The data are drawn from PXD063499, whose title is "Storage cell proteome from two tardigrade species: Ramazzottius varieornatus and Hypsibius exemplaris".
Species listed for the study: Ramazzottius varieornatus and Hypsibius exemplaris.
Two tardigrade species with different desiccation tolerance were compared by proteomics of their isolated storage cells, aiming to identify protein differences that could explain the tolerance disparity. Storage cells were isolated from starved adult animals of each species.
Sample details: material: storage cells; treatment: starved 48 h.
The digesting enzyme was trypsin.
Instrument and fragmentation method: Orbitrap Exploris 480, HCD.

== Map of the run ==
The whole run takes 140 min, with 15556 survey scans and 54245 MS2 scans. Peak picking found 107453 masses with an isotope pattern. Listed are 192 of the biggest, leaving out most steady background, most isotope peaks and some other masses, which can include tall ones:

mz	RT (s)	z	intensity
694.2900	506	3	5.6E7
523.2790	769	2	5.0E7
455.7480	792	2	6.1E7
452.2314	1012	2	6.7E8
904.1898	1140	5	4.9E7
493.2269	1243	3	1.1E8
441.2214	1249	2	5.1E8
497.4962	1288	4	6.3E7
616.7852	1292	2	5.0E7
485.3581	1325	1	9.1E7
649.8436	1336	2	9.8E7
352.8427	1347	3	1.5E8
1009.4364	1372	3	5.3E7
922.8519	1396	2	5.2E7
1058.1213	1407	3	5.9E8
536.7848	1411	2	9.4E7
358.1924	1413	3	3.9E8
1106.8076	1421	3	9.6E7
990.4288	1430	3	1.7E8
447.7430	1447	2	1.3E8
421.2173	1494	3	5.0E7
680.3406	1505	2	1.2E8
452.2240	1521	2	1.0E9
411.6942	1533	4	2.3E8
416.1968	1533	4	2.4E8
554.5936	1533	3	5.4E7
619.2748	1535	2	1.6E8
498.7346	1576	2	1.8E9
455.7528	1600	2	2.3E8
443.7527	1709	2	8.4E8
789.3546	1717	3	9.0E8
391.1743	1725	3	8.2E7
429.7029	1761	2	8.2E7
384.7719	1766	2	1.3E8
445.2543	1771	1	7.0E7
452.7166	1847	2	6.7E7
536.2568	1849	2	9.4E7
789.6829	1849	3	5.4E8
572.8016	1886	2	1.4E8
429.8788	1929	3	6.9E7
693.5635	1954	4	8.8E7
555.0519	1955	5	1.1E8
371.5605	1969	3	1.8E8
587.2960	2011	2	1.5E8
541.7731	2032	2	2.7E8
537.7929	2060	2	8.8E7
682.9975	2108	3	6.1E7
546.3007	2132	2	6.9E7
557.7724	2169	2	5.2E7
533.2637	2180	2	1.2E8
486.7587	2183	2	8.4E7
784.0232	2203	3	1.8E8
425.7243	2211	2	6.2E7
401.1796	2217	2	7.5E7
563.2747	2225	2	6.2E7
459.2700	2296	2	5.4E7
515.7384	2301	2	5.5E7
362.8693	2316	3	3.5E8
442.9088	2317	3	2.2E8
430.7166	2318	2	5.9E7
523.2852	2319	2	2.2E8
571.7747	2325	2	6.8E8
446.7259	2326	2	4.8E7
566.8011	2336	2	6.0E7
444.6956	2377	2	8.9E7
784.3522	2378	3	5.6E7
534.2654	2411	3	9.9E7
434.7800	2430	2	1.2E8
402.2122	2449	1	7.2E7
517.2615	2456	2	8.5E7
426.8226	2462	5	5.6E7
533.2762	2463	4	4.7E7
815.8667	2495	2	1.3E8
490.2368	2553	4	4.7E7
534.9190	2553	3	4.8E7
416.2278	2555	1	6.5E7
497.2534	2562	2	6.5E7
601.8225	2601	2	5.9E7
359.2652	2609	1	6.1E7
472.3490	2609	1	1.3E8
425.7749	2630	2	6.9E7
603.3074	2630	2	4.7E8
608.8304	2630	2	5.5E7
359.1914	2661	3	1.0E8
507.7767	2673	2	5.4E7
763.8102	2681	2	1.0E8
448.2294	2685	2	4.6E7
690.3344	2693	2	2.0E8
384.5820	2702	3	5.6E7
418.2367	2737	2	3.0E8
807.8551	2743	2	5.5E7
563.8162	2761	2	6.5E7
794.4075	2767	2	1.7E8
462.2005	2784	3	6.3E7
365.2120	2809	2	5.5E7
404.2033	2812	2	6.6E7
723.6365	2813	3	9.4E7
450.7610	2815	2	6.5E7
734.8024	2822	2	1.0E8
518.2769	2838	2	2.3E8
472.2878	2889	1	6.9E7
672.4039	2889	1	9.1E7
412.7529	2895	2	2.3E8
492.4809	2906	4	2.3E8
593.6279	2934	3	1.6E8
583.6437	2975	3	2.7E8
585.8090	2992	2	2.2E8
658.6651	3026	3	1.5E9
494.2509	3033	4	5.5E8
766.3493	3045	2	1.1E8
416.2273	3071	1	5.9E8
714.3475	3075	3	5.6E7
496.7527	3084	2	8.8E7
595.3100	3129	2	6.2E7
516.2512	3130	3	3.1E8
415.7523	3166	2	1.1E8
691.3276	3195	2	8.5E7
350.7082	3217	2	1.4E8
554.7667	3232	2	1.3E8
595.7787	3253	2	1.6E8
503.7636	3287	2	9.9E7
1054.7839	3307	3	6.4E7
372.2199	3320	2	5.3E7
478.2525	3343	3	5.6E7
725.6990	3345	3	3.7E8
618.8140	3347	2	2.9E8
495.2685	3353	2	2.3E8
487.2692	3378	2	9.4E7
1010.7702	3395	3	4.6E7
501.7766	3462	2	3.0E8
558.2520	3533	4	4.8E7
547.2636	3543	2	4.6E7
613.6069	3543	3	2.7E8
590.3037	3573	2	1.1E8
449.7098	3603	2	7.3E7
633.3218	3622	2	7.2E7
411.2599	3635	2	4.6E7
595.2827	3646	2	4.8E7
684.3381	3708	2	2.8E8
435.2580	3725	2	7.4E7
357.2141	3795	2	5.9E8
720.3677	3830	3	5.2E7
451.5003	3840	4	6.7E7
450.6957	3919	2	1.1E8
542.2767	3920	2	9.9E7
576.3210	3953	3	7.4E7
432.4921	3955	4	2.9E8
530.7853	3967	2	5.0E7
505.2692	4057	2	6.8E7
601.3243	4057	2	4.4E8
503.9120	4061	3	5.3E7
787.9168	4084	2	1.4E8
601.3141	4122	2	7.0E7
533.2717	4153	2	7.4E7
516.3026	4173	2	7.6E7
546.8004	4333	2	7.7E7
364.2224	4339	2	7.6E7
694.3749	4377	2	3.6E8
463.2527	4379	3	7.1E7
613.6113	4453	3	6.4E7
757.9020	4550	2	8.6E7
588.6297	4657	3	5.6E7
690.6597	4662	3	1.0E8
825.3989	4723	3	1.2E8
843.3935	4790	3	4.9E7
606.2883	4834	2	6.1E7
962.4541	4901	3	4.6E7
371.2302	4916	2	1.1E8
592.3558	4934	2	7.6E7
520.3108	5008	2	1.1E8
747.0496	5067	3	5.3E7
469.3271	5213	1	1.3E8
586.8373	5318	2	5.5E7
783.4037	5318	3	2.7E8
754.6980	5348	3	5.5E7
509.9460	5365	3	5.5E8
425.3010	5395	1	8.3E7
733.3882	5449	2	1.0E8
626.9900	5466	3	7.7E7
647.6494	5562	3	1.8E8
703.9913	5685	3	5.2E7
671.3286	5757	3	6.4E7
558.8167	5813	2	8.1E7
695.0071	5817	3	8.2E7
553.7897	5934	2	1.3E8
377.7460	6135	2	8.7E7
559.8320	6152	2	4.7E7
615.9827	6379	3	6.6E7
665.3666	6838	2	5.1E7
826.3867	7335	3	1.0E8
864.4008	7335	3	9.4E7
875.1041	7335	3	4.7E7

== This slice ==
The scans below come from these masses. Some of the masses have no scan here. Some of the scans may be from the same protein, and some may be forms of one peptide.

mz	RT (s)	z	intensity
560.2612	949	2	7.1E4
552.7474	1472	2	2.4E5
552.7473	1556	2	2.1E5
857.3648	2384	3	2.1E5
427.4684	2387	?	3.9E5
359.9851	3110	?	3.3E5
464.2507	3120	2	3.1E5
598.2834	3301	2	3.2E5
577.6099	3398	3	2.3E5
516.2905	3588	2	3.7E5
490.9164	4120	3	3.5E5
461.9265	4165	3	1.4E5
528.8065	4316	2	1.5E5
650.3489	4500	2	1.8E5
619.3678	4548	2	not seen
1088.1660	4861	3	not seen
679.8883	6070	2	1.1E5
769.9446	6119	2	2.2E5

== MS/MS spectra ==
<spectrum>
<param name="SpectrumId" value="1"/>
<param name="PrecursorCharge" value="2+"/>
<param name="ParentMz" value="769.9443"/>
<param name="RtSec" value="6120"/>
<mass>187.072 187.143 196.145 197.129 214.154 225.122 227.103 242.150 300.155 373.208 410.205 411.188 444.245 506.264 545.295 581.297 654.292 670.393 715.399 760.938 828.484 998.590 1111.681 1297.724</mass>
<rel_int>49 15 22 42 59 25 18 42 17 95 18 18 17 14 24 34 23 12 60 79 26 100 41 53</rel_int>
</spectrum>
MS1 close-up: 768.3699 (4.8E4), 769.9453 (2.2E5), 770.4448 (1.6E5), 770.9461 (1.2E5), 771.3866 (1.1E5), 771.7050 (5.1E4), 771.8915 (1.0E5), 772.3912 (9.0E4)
Ion assignments:
373.208 → y3
444.245 → y4
545.295 → y5
715.399 → y7
828.484 → y8
998.590 → y10
1111.681 → y11
242.150 → b2
225.122 → b2-NH3
410.205 → b4-H2O
411.188 → b4-NH3
581.297 → b6-NH3
214.154 → a2
760.938 → p-H2O++
187.072 → internal GE
227.103 → internal PE
300.155 → internal LGE
Top candidate: QLGELGLLGITAPEK
Est. probability: 0.99
Runners-up: nothing close
Source protein: Isovaleryl-CoA dehydrogenase, mitochondrial (RvY_04869-1, A0A1D1UZQ1)

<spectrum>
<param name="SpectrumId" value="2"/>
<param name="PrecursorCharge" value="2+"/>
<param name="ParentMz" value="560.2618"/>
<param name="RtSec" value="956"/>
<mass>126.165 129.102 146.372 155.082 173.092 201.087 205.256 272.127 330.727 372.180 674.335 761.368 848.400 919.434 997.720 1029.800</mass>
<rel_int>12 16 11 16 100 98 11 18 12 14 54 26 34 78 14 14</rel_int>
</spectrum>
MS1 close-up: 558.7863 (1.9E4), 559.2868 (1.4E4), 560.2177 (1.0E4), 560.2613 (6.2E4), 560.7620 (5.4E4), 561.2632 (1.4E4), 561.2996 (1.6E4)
Ion assignments:
674.335 → y6
761.368 → y7
848.400 → y8
919.434 → y9
201.087 → b2
272.127 → b3
129.102 → y1-H2O
372.180 → y7-H2O++
173.092 → a2
Top candidate: AEASSPEAETK
Est. probability: 0.90
Runners-up: nothing close
Source protein: GrpE protein homolog (RvY_06042-1, A0A1D1V0Q1)

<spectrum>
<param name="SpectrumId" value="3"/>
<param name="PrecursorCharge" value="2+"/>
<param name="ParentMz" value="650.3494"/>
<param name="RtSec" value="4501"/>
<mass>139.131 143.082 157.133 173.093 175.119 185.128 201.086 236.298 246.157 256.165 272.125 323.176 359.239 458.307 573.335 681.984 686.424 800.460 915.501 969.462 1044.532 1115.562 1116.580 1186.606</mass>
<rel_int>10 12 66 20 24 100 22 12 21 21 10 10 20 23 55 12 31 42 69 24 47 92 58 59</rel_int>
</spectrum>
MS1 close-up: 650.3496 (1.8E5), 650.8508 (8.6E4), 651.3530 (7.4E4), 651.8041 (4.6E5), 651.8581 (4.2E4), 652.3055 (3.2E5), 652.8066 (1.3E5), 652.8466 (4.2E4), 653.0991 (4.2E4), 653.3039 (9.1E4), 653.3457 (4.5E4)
Ion assignments:
175.119 → y1
246.157 → y2
359.239 → y3
458.307 → y4
573.335 → y5
686.424 → y6
800.460 → y7
915.501 → y8
1044.532 → y9
1115.562 → y10
1186.606 → y11
185.128 → b2
256.165 → b3
157.133 → a2
143.082 → internal AA
173.093 → internal AE-CO
201.086 → internal AE
272.125 → internal AAE
Top candidate: IAAEDNLDVLAR
Est. probability: 0.99
Runners-up: nothing close
Source protein: Translation initiation factor eIF2B subunit gamma (RvY_06972-1, A0A1D1VA02)

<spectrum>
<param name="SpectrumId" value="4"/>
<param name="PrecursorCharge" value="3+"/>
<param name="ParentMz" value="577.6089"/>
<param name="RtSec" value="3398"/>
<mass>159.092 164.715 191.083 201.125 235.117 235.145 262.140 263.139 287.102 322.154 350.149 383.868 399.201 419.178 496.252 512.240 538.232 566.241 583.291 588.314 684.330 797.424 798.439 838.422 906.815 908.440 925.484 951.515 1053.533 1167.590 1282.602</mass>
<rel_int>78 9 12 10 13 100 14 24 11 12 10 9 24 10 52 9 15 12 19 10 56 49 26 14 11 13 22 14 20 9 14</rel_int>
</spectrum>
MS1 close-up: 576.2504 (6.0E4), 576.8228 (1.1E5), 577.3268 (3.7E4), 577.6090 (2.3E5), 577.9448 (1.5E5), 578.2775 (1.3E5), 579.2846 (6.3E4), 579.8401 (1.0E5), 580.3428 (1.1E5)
Ion assignments:
262.140 → y2
399.201 → y3
496.252 → y4
583.291 → y5
684.330 → y6
797.424 → y7
925.484 → y8
1053.533 → y10
1167.590 → y11
1282.602 → y12
263.139 → b2
908.440 → y8-NH3
235.145 → a2
235.117 → internal PH
322.154 → internal SPH
350.149 → internal YW
159.092 → Imm-W
Top candidate: VYWDNGAQITSPHDK
Est. probability: 0.99
Runners-up: nothing close
Source protein: Phosphoglucomutase-2 (RvY_13408-1, A0A1D1VRT5)

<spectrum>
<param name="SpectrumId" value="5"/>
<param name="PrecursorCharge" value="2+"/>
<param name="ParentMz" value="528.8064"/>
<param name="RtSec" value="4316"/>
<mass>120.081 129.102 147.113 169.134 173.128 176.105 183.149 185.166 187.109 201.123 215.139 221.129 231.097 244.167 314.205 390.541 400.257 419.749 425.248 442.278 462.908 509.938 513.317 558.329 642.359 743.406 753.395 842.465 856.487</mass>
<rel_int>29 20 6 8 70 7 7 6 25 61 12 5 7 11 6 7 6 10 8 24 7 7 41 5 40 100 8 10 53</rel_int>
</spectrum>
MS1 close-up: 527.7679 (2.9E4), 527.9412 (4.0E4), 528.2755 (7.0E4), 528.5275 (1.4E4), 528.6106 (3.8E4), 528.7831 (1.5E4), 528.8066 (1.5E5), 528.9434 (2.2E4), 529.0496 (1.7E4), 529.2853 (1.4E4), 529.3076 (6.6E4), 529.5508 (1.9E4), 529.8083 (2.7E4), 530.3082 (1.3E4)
Ion assignments:
442.278 → y4
513.317 → y5
642.359 → y6
743.406 → y7
856.487 → y8
201.123 → b2
314.205 → b3
425.248 → y4-NH3
419.749 → y8-H2O++
173.128 → a2
215.139 → internal LT
231.097 → internal TE
Top candidate: SLLTEAPLGR
Est. probability: 0.98
Runners-up: nothing close
Source protein: Alpha-N-acetylglucosaminidase (RvY_16572, A0A1D1VYX9)

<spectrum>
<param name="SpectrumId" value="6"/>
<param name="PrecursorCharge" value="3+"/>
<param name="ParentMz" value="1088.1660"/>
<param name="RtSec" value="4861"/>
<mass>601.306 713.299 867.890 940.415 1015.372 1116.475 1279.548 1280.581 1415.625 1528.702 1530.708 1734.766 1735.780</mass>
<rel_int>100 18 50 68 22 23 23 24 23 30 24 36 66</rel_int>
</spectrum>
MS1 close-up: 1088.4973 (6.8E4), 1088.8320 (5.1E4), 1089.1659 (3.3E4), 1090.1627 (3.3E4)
Ion assignments:
601.306 → y5
1279.548 → y11
1734.766 → y16
867.890 → y16++
940.415 → b8
1415.625 → b13
1528.702 → b14
1735.780 → y16 isotope
Top candidate: TFHNPDEVPGSSFLPEGTAYNSAQDPQNSR
Est. probability: 0.60
Runners-up: nothing close
Source protein: Uncharacterized protein (RvY_11715-1, A0A1D1VLC9), if the peptide is right

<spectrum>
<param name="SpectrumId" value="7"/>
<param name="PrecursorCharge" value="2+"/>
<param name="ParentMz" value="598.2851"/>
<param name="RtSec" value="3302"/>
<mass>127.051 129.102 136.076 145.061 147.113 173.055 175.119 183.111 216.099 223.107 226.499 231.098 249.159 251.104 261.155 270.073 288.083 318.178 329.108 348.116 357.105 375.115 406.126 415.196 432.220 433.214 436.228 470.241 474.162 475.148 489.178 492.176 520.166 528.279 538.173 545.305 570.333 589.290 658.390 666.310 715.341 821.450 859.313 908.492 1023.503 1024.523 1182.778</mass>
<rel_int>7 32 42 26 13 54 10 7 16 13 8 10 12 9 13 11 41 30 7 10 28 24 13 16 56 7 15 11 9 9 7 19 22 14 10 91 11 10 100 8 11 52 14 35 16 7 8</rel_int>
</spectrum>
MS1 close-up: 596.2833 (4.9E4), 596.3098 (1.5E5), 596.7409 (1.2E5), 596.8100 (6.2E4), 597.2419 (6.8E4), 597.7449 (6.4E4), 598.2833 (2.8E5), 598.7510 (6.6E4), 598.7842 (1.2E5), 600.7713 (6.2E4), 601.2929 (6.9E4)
Ion assignments:
147.113 → y1
261.155 → y2
318.178 → y3
432.220 → y4
545.305 → y5
658.390 → y6
821.450 → y7
908.492 → y8
1023.503 → y9
173.055 → b2
288.083 → b3
375.115 → b4
538.173 → b5
129.102 → y1-H2O
415.196 → y4-NH3
528.279 → y5-NH3
270.073 → b3-H2O
357.105 → b4-H2O
520.166 → b5-H2O
145.061 → a2
223.107 → internal SY-CO
251.104 → internal SY
136.076 → Imm-Y
Top candidate: DGDSYILNGNK
Est. probability: 0.99
Runners-up: nothing close
Source protein: Isovaleryl-CoA dehydrogenase, mitochondrial (RvY_04869-1, A0A1D1UZQ1)

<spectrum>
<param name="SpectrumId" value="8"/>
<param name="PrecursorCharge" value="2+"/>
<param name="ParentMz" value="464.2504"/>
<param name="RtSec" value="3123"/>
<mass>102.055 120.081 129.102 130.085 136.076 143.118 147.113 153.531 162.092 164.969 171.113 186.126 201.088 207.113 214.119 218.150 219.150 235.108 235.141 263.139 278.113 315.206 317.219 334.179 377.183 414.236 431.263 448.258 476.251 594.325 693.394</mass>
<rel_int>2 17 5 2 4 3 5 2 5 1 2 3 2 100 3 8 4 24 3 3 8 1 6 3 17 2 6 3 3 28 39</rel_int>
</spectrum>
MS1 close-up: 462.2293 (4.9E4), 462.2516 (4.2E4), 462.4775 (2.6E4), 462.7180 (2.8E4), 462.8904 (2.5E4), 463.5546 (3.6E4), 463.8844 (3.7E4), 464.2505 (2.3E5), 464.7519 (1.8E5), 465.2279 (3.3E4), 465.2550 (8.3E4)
Ion assignments:
147.113 → y1
218.150 → y2
317.219 → y3
431.263 → y4
594.325 → y5
693.394 → y6
235.108 → b2
334.179 → b3
129.102 → y1-H2O
130.085 → y1-NH3
414.236 → y4-NH3
207.113 → a2
143.118 → internal VA-CO
171.113 → internal VA
186.126 → internal NV-CO
214.119 → internal NV
263.139 → internal VY
278.113 → internal YN
377.183 → internal VYN
476.251 → internal VYNV
120.081 → Imm-F
136.076 → Imm-Y
Top candidate: SFVYNVAK
Est. probability: 0.99
Runners-up: nothing close
Source protein: Isovaleryl-CoA dehydrogenase, mitochondrial (RvY_04869-1, A0A1D1UZQ1)

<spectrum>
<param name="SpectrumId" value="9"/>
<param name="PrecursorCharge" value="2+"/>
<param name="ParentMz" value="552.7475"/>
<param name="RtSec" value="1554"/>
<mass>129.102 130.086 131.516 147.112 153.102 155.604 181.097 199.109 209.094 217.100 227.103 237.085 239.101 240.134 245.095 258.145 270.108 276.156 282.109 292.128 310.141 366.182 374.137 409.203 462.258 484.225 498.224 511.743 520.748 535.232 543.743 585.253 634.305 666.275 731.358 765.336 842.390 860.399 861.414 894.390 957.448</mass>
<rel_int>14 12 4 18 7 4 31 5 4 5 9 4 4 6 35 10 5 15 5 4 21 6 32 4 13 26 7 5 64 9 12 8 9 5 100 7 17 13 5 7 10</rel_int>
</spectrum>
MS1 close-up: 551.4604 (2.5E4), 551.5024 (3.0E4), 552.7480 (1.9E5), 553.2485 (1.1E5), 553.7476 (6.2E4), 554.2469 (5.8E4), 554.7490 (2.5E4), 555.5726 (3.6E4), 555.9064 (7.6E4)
Ion assignments:
147.112 → y1
276.156 → y2
462.258 → y4
634.305 → y6
731.358 → y7
366.182 → y7++
860.399 → y8
957.448 → y9
245.095 → b2
374.137 → b3
129.102 → y1-H2O
130.086 → y1-NH3
258.145 → y2-H2O
842.390 → y8-H2O
181.097 → b2-CH4SO
310.141 → b3-CH4SO
666.275 → b7-CH4SO
765.336 → b8-CH4SO
217.100 → a2
520.748 → p-CH4SO++
543.743 → p-H2O++
199.109 → internal PE-CO
209.094 → internal PE-H2O
227.103 → internal PE
270.108 → internal PGD
585.253 → internal PGDSVE
Top candidate: M[Oxidation]PEPGDSVEK
Est. probability: 0.99
Runners-up: nothing close
Source protein: Uncharacterized protein (RvY_11715-1, A0A1D1VLC9)

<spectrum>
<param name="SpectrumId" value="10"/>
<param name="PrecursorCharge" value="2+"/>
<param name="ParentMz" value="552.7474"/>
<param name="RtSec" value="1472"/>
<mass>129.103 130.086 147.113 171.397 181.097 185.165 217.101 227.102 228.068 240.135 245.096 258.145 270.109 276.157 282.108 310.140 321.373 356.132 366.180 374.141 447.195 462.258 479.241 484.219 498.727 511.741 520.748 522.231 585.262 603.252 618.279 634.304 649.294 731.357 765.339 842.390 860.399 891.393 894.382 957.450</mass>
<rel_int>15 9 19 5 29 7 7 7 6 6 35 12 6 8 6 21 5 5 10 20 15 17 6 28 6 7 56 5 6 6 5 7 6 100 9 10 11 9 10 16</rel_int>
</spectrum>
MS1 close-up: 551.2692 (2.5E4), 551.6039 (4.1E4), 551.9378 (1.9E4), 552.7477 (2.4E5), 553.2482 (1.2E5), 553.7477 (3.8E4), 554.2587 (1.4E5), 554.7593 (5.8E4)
The same precursor as scan 9. Shared peaks include that scan's y1, y2, y4, y6, y7, y7++, y8 and y9.
Ion assignments:
147.113 → y1
276.157 → y2
462.258 → y4
634.304 → y6
731.357 → y7
366.180 → y7++
860.399 → y8
957.450 → y9
245.096 → b2
374.141 → b3
129.103 → y1-H2O
130.086 → y1-NH3
258.145 → y2-H2O
842.390 → y8-H2O
181.097 → b2-CH4SO
310.140 → b3-CH4SO
356.132 → b3-H2O
765.339 → b8-CH4SO
894.382 → b9-CH4SO
217.101 → a2
520.748 → p-CH4SO++
227.102 → internal PE
270.109 → internal PGD
Top candidate: M[Oxidation]PEPGDSVEK
Est. probability: 0.99
Runners-up: nothing close
Source protein: Uncharacterized protein (RvY_11715-1, A0A1D1VLC9)

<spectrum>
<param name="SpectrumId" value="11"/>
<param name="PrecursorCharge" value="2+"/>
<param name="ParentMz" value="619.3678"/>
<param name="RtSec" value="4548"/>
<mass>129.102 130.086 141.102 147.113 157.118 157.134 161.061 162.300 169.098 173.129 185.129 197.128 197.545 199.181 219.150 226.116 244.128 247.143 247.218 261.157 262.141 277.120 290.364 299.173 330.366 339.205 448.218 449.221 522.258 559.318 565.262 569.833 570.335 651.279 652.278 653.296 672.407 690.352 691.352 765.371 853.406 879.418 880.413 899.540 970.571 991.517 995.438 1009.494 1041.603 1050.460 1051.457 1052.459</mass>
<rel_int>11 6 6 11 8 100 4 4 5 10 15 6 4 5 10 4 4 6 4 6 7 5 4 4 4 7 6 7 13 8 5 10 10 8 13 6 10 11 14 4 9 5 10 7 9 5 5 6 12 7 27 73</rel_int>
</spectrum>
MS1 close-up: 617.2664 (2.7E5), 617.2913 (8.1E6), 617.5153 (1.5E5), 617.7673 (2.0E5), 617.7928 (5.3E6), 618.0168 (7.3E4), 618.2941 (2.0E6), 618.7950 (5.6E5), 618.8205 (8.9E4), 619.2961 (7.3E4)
Ion assignments:
147.113 → y1
261.157 → y2
559.318 → y5
672.407 → y6
899.540 → y8
970.571 → y9
1041.603 → y10
569.833 → y11++
197.128 → b2
339.205 → b4
129.102 → y1-H2O
130.086 → y1-NH3
244.128 → y2-NH3
570.335 → y11++ isotope
Top candidate: VPAANILGQLNK
Est. probability: 0.99
Runners-up: nothing close
Source protein: Isovaleryl-CoA dehydrogenase, mitochondrial (RvY_04869-1, A0A1D1UZQ1)

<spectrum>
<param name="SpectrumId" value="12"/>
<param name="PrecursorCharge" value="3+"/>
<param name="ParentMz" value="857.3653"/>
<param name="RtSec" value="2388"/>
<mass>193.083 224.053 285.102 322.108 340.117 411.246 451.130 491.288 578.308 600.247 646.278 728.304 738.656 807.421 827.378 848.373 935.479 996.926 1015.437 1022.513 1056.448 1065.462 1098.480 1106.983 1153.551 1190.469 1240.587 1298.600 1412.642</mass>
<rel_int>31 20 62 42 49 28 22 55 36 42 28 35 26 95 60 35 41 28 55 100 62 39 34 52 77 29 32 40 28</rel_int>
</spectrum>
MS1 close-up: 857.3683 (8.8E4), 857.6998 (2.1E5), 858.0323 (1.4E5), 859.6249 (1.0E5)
Ion assignments: nothing assigned
Top candidate: no confident match

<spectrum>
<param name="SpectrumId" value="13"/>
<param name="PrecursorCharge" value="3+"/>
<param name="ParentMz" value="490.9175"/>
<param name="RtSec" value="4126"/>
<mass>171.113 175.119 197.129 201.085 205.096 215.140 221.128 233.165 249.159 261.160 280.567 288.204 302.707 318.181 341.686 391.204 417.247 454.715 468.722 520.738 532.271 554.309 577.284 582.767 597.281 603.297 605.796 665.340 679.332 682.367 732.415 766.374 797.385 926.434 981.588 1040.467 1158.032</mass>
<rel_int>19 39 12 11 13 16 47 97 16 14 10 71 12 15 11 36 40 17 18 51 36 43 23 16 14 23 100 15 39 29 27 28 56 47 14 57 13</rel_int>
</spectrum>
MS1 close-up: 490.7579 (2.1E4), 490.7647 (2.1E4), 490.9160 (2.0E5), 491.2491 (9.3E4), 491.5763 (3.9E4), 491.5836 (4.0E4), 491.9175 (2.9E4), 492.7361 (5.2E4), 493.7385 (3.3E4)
Ion assignments:
175.119 → y1
288.204 → y2
417.247 → y3
554.309 → y4
682.367 → y5
341.686 → y5++
797.385 → y6
926.434 → y7
1040.467 → y8
520.738 → y8++
577.284 → y9++
605.796 → y10++
679.332 → y11++
261.160 → b2
318.181 → b3
665.340 → y5-NH3
454.715 → y7-H2O++
597.281 → y10-NH3++
233.165 → a2
171.113 → internal GL
205.096 → internal FG
Top candidate: LFGLNEDQHELR
Est. probability: 0.99
Runners-up: nothing close
Source protein: Isovaleryl-CoA dehydrogenase, mitochondrial (RvY_04869-1, A0A1D1UZQ1)

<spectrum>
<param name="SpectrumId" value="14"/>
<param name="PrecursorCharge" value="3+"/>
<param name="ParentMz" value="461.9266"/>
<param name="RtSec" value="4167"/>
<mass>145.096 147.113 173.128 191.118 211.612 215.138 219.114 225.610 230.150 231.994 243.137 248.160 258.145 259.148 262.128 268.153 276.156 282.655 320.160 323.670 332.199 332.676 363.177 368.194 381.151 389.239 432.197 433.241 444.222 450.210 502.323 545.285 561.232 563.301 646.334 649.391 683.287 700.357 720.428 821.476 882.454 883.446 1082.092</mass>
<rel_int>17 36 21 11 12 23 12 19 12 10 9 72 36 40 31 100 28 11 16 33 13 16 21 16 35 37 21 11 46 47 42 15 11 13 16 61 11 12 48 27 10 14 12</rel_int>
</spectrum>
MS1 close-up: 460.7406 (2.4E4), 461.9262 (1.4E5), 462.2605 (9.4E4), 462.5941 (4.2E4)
Ion assignments:
147.113 → y1
276.156 → y2
389.239 → y3
502.323 → y4
649.391 → y5
720.428 → y6
821.476 → y7
363.177 → b3
450.210 → b4
225.610 → b4++
563.301 → b5
332.676 → b6++
368.194 → b7++
882.454 → b8
258.145 → y2-H2O
432.197 → b4-H2O
545.285 → b5-H2O
646.334 → b6-H2O
323.670 → b6-H2O++
191.118 → internal AF-CO
215.138 → internal IT
219.114 → internal AF
320.160 → internal TAF
332.199 → internal AFL
433.241 → internal ITAF
Top candidate: PQHSITAFLIEK
Est. probability: 0.99
Runners-up: nothing close
Source protein: Isovaleryl-CoA dehydrogenase, mitochondrial (RvY_04869-1, A0A1D1UZQ1)

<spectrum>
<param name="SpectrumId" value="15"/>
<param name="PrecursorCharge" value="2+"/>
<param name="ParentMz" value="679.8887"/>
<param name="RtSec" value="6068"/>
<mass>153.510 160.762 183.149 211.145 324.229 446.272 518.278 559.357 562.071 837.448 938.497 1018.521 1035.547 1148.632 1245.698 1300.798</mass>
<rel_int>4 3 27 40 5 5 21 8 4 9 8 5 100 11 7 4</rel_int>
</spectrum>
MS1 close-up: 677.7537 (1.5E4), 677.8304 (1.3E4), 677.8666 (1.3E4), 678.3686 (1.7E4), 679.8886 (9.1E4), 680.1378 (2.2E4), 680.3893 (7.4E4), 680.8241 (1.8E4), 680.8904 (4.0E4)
Ion assignments:
446.272 → y4
559.357 → y5
837.448 → y7
938.497 → y8
1035.547 → y9
518.278 → y9++
1148.632 → y10
211.145 → b2
324.229 → b3
1018.521 → y9-NH3
183.149 → a2
Top candidate: IPIPTYDLLTGR
Est. probability: 0.99
Runners-up: nothing close
Source protein: Uncharacterized protein (RvY_11715-1, A0A1D1VLC9)

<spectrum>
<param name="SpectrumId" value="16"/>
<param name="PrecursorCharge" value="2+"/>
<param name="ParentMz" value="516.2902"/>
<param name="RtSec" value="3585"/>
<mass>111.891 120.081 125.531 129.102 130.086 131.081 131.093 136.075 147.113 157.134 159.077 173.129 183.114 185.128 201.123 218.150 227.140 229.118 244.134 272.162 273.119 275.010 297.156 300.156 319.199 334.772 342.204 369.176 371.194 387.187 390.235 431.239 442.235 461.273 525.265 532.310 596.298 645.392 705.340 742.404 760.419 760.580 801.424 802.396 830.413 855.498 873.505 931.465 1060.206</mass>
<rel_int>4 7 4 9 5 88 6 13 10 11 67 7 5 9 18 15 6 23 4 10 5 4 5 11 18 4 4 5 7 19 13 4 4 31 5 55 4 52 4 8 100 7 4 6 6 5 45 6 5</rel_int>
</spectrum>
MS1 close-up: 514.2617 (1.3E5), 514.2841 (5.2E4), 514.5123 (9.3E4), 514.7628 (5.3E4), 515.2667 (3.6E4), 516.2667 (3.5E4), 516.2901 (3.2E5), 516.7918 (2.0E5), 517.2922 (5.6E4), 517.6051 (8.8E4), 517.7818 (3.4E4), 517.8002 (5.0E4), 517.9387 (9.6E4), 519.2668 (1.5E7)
Ion assignments:
147.113 → y1
218.150 → y2
319.199 → y3
390.235 → y4
461.273 → y5
532.310 → y6
645.392 → y7
760.419 → y8
873.505 → y9
159.077 → b2
272.162 → b3
387.187 → b4
129.102 → y1-H2O
130.086 → y1-NH3
201.123 → y2-NH3
742.404 → y8-H2O
855.498 → y9-H2O
369.176 → b4-H2O
131.081 → a2
157.134 → internal AL-CO
185.128 → internal AL
229.118 → internal LD
300.156 → internal ALD
342.204 → internal LDL
371.194 → internal DLAA
Top candidate: SALDLAAATAK
Est. probability: 0.99
Runners-up: nothing close
Source protein: Phosphoglucomutase-2 (RvY_13408-1, A0A1D1VRT5)

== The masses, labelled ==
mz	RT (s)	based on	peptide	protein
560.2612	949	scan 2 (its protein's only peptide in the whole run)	AEASSPEAETK	GrpE protein homolog (A0A1D1V0Q1) (rests on one peptide)
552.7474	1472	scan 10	M[Oxidation]PEPGDSVEK	Uncharacterized protein (A0A1D1VLC9)
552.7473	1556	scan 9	M[Oxidation]PEPGDSVEK	Uncharacterized protein (A0A1D1VLC9)
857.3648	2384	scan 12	no label	-
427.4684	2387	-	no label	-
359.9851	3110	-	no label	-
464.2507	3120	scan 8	SFVYNVAK	Isovaleryl-CoA dehydrogenase, mitochondrial (A0A1D1UZQ1)
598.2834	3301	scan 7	DGDSYILNGNK	Isovaleryl-CoA dehydrogenase, mitochondrial (A0A1D1UZQ1)
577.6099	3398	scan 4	VYWDNGAQITSPHDK	Phosphoglucomutase-2 (A0A1D1VRT5)
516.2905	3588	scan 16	SALDLAAATAK	Phosphoglucomutase-2 (A0A1D1VRT5)
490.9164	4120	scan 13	LFGLNEDQHELR	Isovaleryl-CoA dehydrogenase, mitochondrial (A0A1D1UZQ1)
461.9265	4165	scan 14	PQHSITAFLIEK	Isovaleryl-CoA dehydrogenase, mitochondrial (A0A1D1UZQ1)
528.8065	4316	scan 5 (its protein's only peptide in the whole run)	SLLTEAPLGR	Alpha-N-acetylglucosaminidase (A0A1D1VYX9) (rests on one peptide)
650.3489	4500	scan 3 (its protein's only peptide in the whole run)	IAAEDNLDVLAR	Translation initiation factor eIF2B subunit gamma (A0A1D1VA02) (rests on one peptide)
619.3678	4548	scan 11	VPAANILGQLNK	Isovaleryl-CoA dehydrogenase, mitochondrial (A0A1D1UZQ1)
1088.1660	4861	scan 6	TFHNPDEVPGSSFLPEGTAYNSAQDPQNSR (uncertain)	Uncharacterized protein (A0A1D1VLC9), if the peptide is right
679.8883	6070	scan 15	IPIPTYDLLTGR	Uncharacterized protein (A0A1D1VLC9)
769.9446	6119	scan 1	QLGELGLLGITAPEK	Isovaleryl-CoA dehydrogenase, mitochondrial (A0A1D1UZQ1)

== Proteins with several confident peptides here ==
- Scans 1, 7, 8, 11, 13 and 14: 6 peptides of Isovaleryl-CoA dehydrogenase, mitochondrial (RvY_04869-1, A0A1D1UZQ1). These scans cover residues 39-50, 83-97, 183-193, 217-228, 259-270 and 337-344 of its 424 residues.
- Scans 4 and 16: 2 peptides of Phosphoglucomutase-2 (RvY_13408-1, A0A1D1VRT5). These scans cover residues 170-184 and 293-303 of its 603 residues.
- Scans 9, 10 and 15: 2 peptides of Uncharacterized protein (RvY_11715-1, A0A1D1VLC9). These scans cover residues 292-303 and 502-511 of its 561 residues. Scan 6 may belong here too.